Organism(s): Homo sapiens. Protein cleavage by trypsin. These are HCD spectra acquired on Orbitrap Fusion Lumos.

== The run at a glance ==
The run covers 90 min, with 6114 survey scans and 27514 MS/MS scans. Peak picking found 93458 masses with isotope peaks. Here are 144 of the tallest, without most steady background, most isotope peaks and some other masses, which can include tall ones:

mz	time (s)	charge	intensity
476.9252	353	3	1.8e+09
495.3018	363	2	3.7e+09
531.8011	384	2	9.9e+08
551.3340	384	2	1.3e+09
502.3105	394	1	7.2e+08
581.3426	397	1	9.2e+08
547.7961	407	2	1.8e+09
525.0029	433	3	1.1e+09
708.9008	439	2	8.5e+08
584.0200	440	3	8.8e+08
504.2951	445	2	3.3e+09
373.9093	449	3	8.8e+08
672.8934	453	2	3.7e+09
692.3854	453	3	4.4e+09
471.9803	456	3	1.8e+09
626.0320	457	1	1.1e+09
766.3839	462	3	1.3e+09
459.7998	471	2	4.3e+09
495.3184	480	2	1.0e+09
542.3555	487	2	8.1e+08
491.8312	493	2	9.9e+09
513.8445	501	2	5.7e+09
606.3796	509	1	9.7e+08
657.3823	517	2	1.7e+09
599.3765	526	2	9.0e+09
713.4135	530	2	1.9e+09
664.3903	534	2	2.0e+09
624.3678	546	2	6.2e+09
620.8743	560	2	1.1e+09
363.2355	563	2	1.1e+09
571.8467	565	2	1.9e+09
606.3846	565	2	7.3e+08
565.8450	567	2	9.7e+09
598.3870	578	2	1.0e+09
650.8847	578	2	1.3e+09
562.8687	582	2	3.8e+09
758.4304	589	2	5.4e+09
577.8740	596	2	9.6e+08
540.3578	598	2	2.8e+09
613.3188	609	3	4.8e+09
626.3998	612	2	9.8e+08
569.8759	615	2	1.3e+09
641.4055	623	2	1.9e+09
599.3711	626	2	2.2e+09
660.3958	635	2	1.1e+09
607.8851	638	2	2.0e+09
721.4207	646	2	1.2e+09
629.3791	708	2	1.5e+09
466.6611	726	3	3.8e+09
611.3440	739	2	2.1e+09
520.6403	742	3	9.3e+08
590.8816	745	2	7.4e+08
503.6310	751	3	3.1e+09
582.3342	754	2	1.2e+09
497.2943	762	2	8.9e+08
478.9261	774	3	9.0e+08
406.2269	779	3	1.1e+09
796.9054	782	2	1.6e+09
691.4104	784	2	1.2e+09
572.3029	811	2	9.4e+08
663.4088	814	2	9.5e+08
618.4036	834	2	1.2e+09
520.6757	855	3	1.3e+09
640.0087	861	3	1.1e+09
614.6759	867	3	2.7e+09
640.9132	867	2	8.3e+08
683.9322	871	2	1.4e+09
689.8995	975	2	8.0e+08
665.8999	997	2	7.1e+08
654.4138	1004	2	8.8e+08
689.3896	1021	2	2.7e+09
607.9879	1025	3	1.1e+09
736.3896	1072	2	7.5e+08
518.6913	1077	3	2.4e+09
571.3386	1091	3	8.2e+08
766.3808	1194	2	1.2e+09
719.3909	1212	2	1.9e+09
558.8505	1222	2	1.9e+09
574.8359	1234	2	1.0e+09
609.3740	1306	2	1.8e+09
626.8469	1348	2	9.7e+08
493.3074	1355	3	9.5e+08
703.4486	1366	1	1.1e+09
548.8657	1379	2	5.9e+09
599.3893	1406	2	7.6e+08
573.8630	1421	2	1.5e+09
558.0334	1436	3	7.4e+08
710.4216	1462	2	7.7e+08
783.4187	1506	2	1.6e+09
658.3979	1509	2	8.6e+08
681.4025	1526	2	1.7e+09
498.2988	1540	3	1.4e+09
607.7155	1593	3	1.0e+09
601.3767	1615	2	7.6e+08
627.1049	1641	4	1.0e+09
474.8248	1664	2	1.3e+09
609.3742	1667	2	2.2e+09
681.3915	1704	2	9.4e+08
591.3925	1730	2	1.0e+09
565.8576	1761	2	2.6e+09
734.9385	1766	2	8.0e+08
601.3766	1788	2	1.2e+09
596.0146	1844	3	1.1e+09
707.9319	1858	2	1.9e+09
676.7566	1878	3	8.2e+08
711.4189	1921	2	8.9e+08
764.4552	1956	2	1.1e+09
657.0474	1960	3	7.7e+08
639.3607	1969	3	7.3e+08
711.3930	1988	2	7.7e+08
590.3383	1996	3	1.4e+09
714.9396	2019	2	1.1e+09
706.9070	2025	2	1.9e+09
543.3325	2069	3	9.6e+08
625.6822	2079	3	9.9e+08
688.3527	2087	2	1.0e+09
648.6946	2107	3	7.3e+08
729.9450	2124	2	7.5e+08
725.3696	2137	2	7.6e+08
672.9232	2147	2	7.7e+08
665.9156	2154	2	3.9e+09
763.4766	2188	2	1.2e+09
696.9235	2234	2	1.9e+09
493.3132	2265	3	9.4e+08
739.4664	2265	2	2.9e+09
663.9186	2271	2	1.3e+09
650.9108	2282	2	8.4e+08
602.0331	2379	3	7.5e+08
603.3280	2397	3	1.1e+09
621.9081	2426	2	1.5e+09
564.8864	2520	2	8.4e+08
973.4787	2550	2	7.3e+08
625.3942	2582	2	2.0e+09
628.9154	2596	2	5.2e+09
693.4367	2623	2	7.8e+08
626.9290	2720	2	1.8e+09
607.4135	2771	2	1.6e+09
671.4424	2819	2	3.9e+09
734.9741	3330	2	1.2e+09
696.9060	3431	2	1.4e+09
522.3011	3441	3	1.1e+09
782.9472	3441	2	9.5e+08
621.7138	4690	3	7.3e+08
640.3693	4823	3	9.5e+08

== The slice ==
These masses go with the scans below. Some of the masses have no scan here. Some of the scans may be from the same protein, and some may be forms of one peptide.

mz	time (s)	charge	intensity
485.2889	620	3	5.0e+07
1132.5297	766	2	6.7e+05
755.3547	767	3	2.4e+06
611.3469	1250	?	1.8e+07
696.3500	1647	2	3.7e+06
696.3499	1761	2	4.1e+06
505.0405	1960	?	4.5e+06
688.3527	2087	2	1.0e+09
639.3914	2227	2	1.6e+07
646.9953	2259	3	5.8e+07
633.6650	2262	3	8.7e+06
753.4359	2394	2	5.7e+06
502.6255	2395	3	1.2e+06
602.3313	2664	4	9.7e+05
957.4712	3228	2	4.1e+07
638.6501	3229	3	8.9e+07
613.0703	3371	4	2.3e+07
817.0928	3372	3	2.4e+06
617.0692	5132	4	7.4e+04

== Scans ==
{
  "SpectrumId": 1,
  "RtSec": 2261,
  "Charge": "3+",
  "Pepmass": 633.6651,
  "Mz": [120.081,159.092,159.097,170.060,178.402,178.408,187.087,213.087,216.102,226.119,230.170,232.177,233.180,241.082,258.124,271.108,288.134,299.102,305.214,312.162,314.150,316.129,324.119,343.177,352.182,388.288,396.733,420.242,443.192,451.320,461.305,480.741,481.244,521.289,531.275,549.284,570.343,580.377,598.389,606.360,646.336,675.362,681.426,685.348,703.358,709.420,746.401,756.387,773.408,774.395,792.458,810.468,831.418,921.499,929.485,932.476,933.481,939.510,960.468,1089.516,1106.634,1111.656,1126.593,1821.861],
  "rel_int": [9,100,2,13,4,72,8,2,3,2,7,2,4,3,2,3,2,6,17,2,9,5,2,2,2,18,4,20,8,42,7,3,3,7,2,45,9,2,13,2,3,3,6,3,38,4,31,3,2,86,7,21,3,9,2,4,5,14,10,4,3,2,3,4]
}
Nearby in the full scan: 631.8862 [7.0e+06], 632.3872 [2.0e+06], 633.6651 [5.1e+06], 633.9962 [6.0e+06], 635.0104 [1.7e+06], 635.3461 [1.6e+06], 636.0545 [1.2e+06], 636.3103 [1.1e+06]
Peptide call: (tmtpro)-DEPGAWEET(-h2o)FK(tmtpro)
Reliability: fairly high, 85%
Lower-ranked matches: none found
From: Neutral alpha-glucosidase AB (GANAB, Q14697)
Peak labels: y1 = 451.320 | y2 = 598.389 | y3 = 681.426 | y4 = 810.468 | y5 = 939.510 | b1 = 420.242 | b2 = 549.284 | b3 = 646.336 | b4 = 703.358 | b5 = 774.395 | b6 = 960.468 | b7 = 1089.516 | y2-18 = 580.377 | y4-18 = 792.458 | y4-18^2 = 396.733 | y5-18 = 921.499 | b2-18 = 531.275 | b4-18 = 685.348 | b5-18 = 756.387 | a2 = 521.289 | a4 = 675.362 | a5 = 746.401 | a6 = 932.476 | ET(-h2o) internal = 213.087 | PGA internal = 226.119 | AW internal = 258.124 | WE-28 internal = 288.134 | WE internal = 316.129 | imm(F) = 120.081 | imm(W) = 159.092 | intact tag = 305.214 | a6 isotope = 933.481

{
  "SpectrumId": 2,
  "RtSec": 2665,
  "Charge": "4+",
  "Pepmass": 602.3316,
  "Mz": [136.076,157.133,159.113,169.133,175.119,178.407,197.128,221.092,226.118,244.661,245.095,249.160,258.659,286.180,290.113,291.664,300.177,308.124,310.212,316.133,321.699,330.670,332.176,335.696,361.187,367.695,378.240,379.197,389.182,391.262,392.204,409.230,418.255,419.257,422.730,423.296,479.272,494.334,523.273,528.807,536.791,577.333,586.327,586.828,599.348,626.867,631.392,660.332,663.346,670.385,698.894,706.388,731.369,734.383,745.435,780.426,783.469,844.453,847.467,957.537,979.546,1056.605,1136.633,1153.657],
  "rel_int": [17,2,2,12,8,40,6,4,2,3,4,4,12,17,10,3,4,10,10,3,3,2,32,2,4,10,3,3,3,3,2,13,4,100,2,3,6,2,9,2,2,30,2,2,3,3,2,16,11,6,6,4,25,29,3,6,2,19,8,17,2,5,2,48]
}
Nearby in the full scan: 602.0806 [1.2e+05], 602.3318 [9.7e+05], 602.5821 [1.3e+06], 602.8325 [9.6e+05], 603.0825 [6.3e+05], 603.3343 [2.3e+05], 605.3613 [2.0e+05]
Peptide call: (tmtpro)-NPM(ox)ALYGSVPVLLAHNPHR
Reliability: high, 98%
Lower-ranked matches: none found
From: Neutral alpha-glucosidase AB (GANAB, Q14697)
Peak labels: y1 = 175.119 | y3 = 409.230 | y4 = 523.273 | y5 = 660.332 | y5^2 = 330.670 | y6 = 731.369 | y7 = 844.453 | y7^2 = 422.730 | y8 = 957.537 | y8^2 = 479.272 | y9 = 1056.605 | y9^2 = 528.807 | y10 = 1153.657 | y10^2 = 577.333 | y11^2 = 626.867 | y12^2 = 670.385 | y13^2 = 698.894 | y14^2 = 780.426 | b1 = 419.257 | b3 = 663.346 | b4 = 734.383 | b5 = 847.467 | y3-17 = 392.204 | y10-17 = 1136.633 | b3-64 = 599.348 | b5-64 = 783.469 | a1 = 391.262 | a4 = 706.388 | VP-28 internal = 169.133 | VP internal = 197.128 | YG internal = 221.092 | PM(ox) internal = 245.095 | YGS-18 internal = 290.113 | YGS internal = 308.124 | PVL internal = 310.212 | PM(ox)A internal = 316.133 | PVLL internal = 423.296 | PVLLA internal = 494.334 | PVLLAH internal = 631.392 | imm(Y) = 136.076

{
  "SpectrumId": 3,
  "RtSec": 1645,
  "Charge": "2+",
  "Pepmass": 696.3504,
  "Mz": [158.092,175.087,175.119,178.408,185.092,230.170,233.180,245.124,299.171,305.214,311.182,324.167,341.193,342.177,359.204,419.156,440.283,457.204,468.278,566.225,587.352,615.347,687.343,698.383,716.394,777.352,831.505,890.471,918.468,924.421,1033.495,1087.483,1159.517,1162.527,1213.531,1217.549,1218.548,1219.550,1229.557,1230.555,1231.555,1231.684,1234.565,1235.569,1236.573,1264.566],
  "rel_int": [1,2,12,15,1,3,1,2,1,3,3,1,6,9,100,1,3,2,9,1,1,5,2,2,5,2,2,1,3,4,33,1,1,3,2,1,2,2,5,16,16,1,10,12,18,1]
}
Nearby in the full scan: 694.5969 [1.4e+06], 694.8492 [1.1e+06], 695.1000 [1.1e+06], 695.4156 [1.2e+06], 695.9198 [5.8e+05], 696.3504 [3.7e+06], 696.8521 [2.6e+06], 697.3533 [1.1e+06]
Peptide call: (tmtpro)-YFTW(ox)DPSR
Reliability: fairly high, 90%
Lower-ranked matches: none found
From: Neutral alpha-glucosidase AB (GANAB, Q14697)
Peak labels: y1 = 175.119 | y3 = 359.204 | y6 = 777.352 | y7 = 924.421 | b1 = 468.278 | b2 = 615.347 | b3 = 716.394 | b4 = 918.468 | b5 = 1033.495 | y1-17 = 158.092 | y2-17 = 245.124 | y3-18 = 341.193 | y3-17 = 342.177 | y4-17 = 457.204 | b3-18 = 698.383 | a1 = 440.283 | a2 = 587.352 | a4 = 890.471 | precursor-18^2 = 687.343 | PS internal = 185.092 | TW(ox)D internal = 419.156 | FTW(ox)D internal = 566.225 | intact tag = 305.214

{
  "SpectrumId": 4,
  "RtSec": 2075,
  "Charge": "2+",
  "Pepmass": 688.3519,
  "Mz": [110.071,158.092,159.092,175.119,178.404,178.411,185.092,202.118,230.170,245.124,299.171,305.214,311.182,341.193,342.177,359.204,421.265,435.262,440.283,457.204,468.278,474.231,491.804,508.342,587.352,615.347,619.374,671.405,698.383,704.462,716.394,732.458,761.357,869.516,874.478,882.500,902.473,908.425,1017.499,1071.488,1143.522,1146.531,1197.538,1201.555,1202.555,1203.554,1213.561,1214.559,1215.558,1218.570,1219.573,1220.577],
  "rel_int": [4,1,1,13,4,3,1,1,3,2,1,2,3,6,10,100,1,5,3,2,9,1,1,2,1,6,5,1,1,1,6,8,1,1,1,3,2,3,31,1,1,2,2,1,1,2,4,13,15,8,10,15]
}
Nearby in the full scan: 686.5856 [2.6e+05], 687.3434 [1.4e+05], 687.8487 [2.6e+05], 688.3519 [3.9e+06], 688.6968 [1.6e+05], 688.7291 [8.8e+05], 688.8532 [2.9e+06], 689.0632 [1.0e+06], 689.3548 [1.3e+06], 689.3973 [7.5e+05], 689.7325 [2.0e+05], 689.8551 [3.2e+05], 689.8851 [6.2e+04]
Relative to scan 3, the neutral mass is about 16.00 Da lighter. Recurring here: that scan's b1, b2, b3, y1 and y3. Moved by the same mass: scan 3's b4 to 902.473, b5 to 1017.499, y6 to 761.357, y7 to 908.425.
Peptide call: (tmtpro)-YFTWDPSR
Reliability: high, 99%
Lower-ranked matches: none found
From: Neutral alpha-glucosidase AB (GANAB, Q14697)
Peak labels: y1 = 175.119 | y3 = 359.204 | y4 = 474.231 | y6 = 761.357 | y7 = 908.425 | b1 = 468.278 | b2 = 615.347 | b3 = 716.394 | b4 = 902.473 | b5 = 1017.499 | y1-17 = 158.092 | y2-17 = 245.124 | y3-18 = 341.193 | y3-17 = 342.177 | y4-17 = 457.204 | b3-18 = 698.383 | a1 = 440.283 | a2 = 587.352 | a4 = 874.478 | PS internal = 185.092 | imm(W) = 159.092 | intact tag = 305.214

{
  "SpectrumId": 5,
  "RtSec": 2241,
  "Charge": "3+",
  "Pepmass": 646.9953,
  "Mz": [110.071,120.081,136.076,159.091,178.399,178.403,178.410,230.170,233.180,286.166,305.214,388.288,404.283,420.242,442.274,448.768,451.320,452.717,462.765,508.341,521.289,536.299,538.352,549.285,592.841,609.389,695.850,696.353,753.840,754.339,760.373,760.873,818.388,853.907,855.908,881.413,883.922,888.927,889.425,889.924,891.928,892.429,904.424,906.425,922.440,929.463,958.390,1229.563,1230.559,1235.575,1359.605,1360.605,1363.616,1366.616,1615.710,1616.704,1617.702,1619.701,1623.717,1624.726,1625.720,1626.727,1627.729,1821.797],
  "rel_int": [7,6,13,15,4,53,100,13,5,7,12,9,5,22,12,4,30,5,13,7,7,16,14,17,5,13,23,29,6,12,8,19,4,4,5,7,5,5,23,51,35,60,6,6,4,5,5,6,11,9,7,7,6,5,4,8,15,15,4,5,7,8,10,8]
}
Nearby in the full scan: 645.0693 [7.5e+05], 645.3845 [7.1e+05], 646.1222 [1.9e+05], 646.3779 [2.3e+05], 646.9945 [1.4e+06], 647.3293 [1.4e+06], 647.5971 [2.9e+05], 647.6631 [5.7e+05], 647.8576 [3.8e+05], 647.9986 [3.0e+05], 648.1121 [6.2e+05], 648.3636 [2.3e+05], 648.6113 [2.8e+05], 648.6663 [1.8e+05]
Peptide call: none found

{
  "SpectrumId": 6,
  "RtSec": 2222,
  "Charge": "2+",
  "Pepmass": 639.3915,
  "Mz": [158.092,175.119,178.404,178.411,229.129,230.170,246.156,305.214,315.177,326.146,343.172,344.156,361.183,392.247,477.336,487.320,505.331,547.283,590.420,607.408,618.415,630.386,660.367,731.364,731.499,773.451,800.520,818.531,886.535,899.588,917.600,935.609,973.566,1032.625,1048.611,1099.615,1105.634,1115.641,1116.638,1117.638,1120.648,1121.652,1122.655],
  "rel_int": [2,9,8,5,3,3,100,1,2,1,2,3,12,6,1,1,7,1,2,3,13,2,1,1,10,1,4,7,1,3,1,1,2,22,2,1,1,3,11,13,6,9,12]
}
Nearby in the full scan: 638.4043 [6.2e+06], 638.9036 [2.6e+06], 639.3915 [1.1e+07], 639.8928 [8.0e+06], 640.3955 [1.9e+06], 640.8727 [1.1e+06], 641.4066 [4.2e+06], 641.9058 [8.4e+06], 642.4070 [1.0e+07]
Peptide call: (tmtpro)-SLLLSVN(deam)AR
Reliability: high, 99%
Lower-ranked matches: none found
From: Neutral alpha-glucosidase AB (GANAB, Q14697)
Peak labels: y1 = 175.119 | y2 = 246.156 | y3 = 361.183 | y5 = 547.283 | y6 = 660.367 | y7 = 773.451 | y8 = 886.535 | b1 = 392.247 | b2 = 505.331 | b3 = 618.415 | b4 = 731.499 | b5 = 818.531 | b6 = 917.600 | b7 = 1032.625 | y1-17 = 158.092 | y2-17 = 229.129 | y3-18 = 343.172 | y3-17 = 344.156 | b2-18 = 487.320 | b5-18 = 800.520 | b6-18 = 899.588 | a2 = 477.336 | a3 = 590.420 | precursor-18^2 = 630.386 | intact tag = 305.214

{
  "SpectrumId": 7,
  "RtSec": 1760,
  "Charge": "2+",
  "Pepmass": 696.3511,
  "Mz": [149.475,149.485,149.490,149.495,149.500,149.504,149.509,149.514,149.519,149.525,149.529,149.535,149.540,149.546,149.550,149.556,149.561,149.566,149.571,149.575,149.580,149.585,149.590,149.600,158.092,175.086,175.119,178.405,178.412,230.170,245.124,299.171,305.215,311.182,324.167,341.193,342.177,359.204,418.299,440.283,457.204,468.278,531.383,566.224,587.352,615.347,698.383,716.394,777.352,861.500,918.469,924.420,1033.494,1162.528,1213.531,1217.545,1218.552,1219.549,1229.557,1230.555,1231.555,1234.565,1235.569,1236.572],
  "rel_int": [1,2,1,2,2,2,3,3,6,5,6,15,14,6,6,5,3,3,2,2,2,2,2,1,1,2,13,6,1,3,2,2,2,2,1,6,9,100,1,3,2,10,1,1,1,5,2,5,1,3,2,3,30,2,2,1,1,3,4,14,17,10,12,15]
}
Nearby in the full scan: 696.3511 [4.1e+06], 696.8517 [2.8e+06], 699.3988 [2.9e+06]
Same precursor as scan 3, but 2 min later. The peaks in common include that scan's b2, b3, b4, b5, y1, y3, y6 and y7.
Peptide call: (tmtpro)-YFTW(ox)DPSR
Reliability: fairly high, 90%
Lower-ranked matches: none found
From: Neutral alpha-glucosidase AB (GANAB, Q14697)
Peak labels: y1 = 175.119 | y3 = 359.204 | y6 = 777.352 | y7 = 924.420 | b1 = 468.278 | b2 = 615.347 | b3 = 716.394 | b4 = 918.469 | b5 = 1033.494 | y1-17 = 158.092 | y2-17 = 245.124 | y3-18 = 341.193 | y3-17 = 342.177 | y4-17 = 457.204 | b3-18 = 698.383 | a1 = 440.283 | a2 = 587.352 | FTW(ox)D internal = 566.224 | intact tag = 305.215

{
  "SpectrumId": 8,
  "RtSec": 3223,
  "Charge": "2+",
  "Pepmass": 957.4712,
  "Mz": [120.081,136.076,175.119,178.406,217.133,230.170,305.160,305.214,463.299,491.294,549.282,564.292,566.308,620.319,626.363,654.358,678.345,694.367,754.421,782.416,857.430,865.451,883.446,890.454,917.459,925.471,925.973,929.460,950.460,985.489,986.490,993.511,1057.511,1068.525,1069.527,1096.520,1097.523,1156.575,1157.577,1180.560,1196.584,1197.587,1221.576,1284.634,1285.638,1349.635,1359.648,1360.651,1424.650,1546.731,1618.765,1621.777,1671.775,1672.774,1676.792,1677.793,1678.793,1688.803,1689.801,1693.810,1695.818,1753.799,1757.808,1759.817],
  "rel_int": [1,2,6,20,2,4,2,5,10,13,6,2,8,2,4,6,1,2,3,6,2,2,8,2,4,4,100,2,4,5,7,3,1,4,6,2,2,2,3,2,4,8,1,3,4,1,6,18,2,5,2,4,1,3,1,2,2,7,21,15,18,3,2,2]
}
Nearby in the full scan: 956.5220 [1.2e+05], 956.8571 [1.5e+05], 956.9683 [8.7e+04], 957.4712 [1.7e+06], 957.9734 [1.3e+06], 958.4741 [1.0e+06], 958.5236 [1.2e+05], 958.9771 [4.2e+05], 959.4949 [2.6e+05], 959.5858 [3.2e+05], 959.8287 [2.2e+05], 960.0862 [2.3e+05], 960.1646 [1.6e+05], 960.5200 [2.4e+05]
Peptide call: (tmtpro)-WYQM(ox)GAYQPFFR
Reliability: high, 99%
Lower-ranked matches: none found
From: Neutral alpha-glucosidase AB (GANAB, Q14697)
Peak labels: y1 = 175.119 | y4 = 566.308 | y5 = 694.367 | y6 = 857.430 | y8 = 985.489 | b1 = 491.294 | b2 = 654.358 | b3 = 782.416 | b4 = 929.460 | b6 = 1057.511 | y2-17 = 305.160 | y4-17 = 549.282 | y9-64 = 1068.525 | y10-64 = 1196.584 | y11-64 = 1359.648 | b4-64 = 865.451 | b6-64 = 993.511 | b7-64 = 1156.575 | b8-64 = 1284.634 | a1 = 463.299 | a2 = 626.363 | a3 = 754.421 | precursor-64^2 = 925.471 | imm(F) = 120.081 | imm(Y) = 136.076 | intact tag = 305.214 | b7-64 isotope = 1157.577 | b8-64 isotope = 1285.638

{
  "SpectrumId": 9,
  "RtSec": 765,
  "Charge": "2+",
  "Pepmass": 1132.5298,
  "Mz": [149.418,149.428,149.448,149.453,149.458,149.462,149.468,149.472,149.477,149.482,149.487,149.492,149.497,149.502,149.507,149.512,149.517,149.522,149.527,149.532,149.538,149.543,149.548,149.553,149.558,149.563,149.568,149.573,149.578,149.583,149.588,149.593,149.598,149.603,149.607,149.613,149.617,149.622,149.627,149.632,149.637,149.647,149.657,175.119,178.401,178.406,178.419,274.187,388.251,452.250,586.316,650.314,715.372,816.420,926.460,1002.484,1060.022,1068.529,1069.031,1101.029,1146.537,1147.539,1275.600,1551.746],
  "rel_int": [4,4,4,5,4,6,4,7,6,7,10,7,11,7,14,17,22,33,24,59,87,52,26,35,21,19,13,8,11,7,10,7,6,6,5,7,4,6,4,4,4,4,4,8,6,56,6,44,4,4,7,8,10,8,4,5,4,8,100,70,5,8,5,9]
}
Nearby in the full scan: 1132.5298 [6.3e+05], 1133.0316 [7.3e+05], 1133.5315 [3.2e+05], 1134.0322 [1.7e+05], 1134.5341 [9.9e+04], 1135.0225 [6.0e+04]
Peptide call: (tmtpro)-M(ox)M(ox)DYLQGSGETPQTDVR
Reliability: fairly high, 90%
Lower-ranked matches: none found
From: Neutral alpha-glucosidase AB (GANAB, Q14697)
Peak labels: y1 = 175.119 | y2 = 274.187 | y6 = 715.372 | y7 = 816.420 | y9 = 1002.484 | y11 = 1146.537 | b1 = 452.250 | b3-64 = 650.314 | b5-64 = 926.460

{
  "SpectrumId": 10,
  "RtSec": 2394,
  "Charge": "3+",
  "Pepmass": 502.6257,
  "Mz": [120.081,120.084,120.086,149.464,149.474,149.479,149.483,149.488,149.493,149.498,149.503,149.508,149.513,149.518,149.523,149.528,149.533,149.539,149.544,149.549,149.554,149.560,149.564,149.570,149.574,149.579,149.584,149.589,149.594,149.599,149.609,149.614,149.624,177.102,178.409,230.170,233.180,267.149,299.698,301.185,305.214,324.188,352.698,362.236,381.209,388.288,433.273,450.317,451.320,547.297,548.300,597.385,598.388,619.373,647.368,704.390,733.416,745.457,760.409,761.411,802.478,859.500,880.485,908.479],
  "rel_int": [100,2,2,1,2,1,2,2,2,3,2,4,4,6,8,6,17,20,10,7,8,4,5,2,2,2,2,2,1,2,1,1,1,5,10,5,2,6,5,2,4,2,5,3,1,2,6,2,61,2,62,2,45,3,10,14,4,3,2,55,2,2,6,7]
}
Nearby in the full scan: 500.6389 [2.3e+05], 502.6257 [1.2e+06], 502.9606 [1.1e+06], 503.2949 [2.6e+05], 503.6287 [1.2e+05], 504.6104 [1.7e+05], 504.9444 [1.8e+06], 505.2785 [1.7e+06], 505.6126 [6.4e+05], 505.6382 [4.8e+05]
Peptide call: (tmtpro)-GADVGGFFK(tmtpro)
Reliability: high, 99%
Lower-ranked matches: none found
From: Neutral alpha-glucosidase AB (GANAB, Q14697)
Peak labels: y1 = 451.320 | y2 = 598.388 | y2^2 = 299.698 | y3 = 745.457 | y4 = 802.478 | y5 = 859.500 | b1 = 362.236 | b2 = 433.273 | b3 = 548.300 | b4 = 647.368 | b5 = 704.390 | b6 = 761.411 | b7 = 908.479 | a4 = 619.373 | a6 = 733.416 | a7 = 880.485 | imm(F) = 120.081 | intact tag = 305.214

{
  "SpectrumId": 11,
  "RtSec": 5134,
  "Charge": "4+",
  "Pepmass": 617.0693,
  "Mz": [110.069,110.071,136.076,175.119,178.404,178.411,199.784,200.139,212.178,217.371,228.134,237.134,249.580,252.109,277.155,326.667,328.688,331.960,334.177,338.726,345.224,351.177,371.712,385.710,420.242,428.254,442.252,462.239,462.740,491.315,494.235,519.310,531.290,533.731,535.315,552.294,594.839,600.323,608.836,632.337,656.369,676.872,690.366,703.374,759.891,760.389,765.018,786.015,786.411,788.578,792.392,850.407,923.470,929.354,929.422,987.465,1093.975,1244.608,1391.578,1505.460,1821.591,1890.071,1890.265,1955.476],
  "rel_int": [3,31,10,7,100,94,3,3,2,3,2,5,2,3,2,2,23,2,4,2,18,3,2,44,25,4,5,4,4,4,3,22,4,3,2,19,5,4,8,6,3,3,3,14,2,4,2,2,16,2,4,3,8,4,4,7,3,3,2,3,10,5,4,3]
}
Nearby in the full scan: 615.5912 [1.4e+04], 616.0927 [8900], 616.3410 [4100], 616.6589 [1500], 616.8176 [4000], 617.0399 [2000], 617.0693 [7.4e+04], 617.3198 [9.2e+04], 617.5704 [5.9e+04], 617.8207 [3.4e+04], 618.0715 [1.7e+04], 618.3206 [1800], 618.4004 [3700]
Peptide call: (tmtpro)-DVHNIYGLYVHM(ox)ATADGLR
Reliability: high, 99%
Lower-ranked matches: none found
From: Neutral alpha-glucosidase AB (GANAB, Q14697)
Peak labels: y1 = 175.119 | y3 = 345.224 | y5 = 531.290 | y6 = 632.337 | y7 = 703.374 | y8 = 850.407 | y9 = 987.465 | y9^2 = 494.235 | b1 = 420.242 | b2 = 519.310 | b3 = 656.369 | b3^2 = 328.688 | b4^2 = 385.710 | b5^2 = 442.252 | b7^2 = 552.294 | b8^2 = 608.836 | b9^2 = 690.366 | y8-64 = 786.411 | y9-64 = 923.470 | y9-64^2 = 462.239 | b8-17^2 = 600.323 | a2 = 491.315 | NI-28 internal = 200.139 | NI internal = 228.134 | VH internal = 237.134 | HN internal = 252.109 | IY internal = 277.155 | IYG internal = 334.177 | VHN internal = 351.177 | imm(H) = 110.071 | imm(Y) = 136.076 | y9-64^2 isotope = 462.740

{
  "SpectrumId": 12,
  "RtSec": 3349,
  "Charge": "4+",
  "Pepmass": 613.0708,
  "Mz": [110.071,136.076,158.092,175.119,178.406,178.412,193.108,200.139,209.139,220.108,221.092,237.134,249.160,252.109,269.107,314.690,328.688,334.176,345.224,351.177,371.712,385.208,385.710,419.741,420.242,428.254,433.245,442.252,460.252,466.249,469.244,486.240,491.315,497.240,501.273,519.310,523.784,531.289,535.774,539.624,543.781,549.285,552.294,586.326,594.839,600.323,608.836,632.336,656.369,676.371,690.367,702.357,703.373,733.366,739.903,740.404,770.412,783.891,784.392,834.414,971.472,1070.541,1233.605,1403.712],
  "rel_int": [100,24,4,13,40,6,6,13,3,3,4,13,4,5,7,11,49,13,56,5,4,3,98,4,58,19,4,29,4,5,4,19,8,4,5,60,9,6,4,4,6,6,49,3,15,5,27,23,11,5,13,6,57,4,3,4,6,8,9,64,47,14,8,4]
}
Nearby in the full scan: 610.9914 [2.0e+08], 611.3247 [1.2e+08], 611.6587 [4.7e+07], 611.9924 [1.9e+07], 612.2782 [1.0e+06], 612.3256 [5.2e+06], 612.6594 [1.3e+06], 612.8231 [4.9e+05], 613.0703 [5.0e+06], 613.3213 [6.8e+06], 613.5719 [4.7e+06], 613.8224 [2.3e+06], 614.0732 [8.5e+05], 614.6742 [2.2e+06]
Compared with scan 11, this peptide measures about 15.99 Da lighter. The peaks in common include that scan's b7^2, b8^2, b9^2, y1, y3, y5, y6 and y7. Moved by the same mass, divided by the ion's charge: scan 11's y8 to 834.414, y9 to 971.472, y9^2 to 486.240.
Peptide call: (tmtpro)-DVHNIYGLYVHMATADGLR
Reliability: high, 99%
Lower-ranked matches: none found
From: Neutral alpha-glucosidase AB (GANAB, Q14697)
Peak labels: y1 = 175.119 | y3 = 345.224 | y4 = 460.252 | y5 = 531.289 | y6 = 632.336 | y7 = 703.373 | y8 = 834.414 | y9 = 971.472 | y9^2 = 486.240 | y10 = 1070.541 | y10^2 = 535.774 | y11 = 1233.605 | y13 = 1403.712 | y13^2 = 702.357 | y14^2 = 783.891 | b1 = 420.242 | b2 = 519.310 | b3 = 656.369 | b3^2 = 328.688 | b4 = 770.412 | b4^2 = 385.710 | b5^2 = 442.252 | b6^2 = 523.784 | b7^2 = 552.294 | b8^2 = 608.836 | b9^2 = 690.367 | b10^2 = 739.903 | y1-17 = 158.092 | b5-18^2 = 433.245 | b7-17^2 = 543.781 | b8-17^2 = 600.323 | a2 = 491.315 | VH-28 internal = 209.139 | YG internal = 221.092 | VH internal = 237.134 | HN internal = 252.109 | HM internal = 269.107 | IYG internal = 334.176 | VHN internal = 351.177 | YGLY internal = 497.240 | imm(H) = 110.071 | imm(Y) = 136.076 | b10^2 isotope = 740.404 | y14^2 isotope = 784.392

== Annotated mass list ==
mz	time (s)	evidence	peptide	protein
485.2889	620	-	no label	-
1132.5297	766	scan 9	(tmtpro)-M(ox)M(ox)DYLQGSGETPQTDVR	GANAB
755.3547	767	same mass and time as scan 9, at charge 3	(tmtpro)-M(ox)M(ox)DYLQGSGETPQTDVR	GANAB
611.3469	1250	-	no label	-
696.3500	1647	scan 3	(tmtpro)-YFTW(ox)DPSR	GANAB
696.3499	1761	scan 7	(tmtpro)-YFTW(ox)DPSR	GANAB
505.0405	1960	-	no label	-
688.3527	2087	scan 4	(tmtpro)-YFTWDPSR	GANAB
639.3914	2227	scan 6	(tmtpro)-SLLLSVN(deam)AR	GANAB
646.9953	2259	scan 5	no label	-
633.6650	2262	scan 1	(tmtpro)-DEPGAWEET(-h2o)FK(tmtpro)	GANAB
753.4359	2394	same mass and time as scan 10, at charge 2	(tmtpro)-GADVGGFFK(tmtpro)	GANAB
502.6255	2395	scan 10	(tmtpro)-GADVGGFFK(tmtpro)	GANAB
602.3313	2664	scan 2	(tmtpro)-NPM(ox)ALYGSVPVLLAHNPHR	GANAB
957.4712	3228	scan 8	(tmtpro)-WYQM(ox)GAYQPFFR	GANAB
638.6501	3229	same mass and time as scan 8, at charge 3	(tmtpro)-WYQM(ox)GAYQPFFR	GANAB
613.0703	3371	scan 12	(tmtpro)-DVHNIYGLYVHMATADGLR	GANAB
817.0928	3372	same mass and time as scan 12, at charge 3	(tmtpro)-DVHNIYGLYVHMATADGLR	GANAB
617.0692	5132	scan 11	(tmtpro)-DVHNIYGLYVHM(ox)ATADGLR	GANAB

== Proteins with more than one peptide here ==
- Scans 1, 2, 3, 4, 6, 7, 8, 9, 10, 11 and 12: 8 peptides of Neutral alpha-glucosidase AB (GANAB, Q14697). These scans cover residues 165-173, 221-231, 291-309, 338-354, 438-445, 570-588, 645-653 and 663-674 of its 944 residues.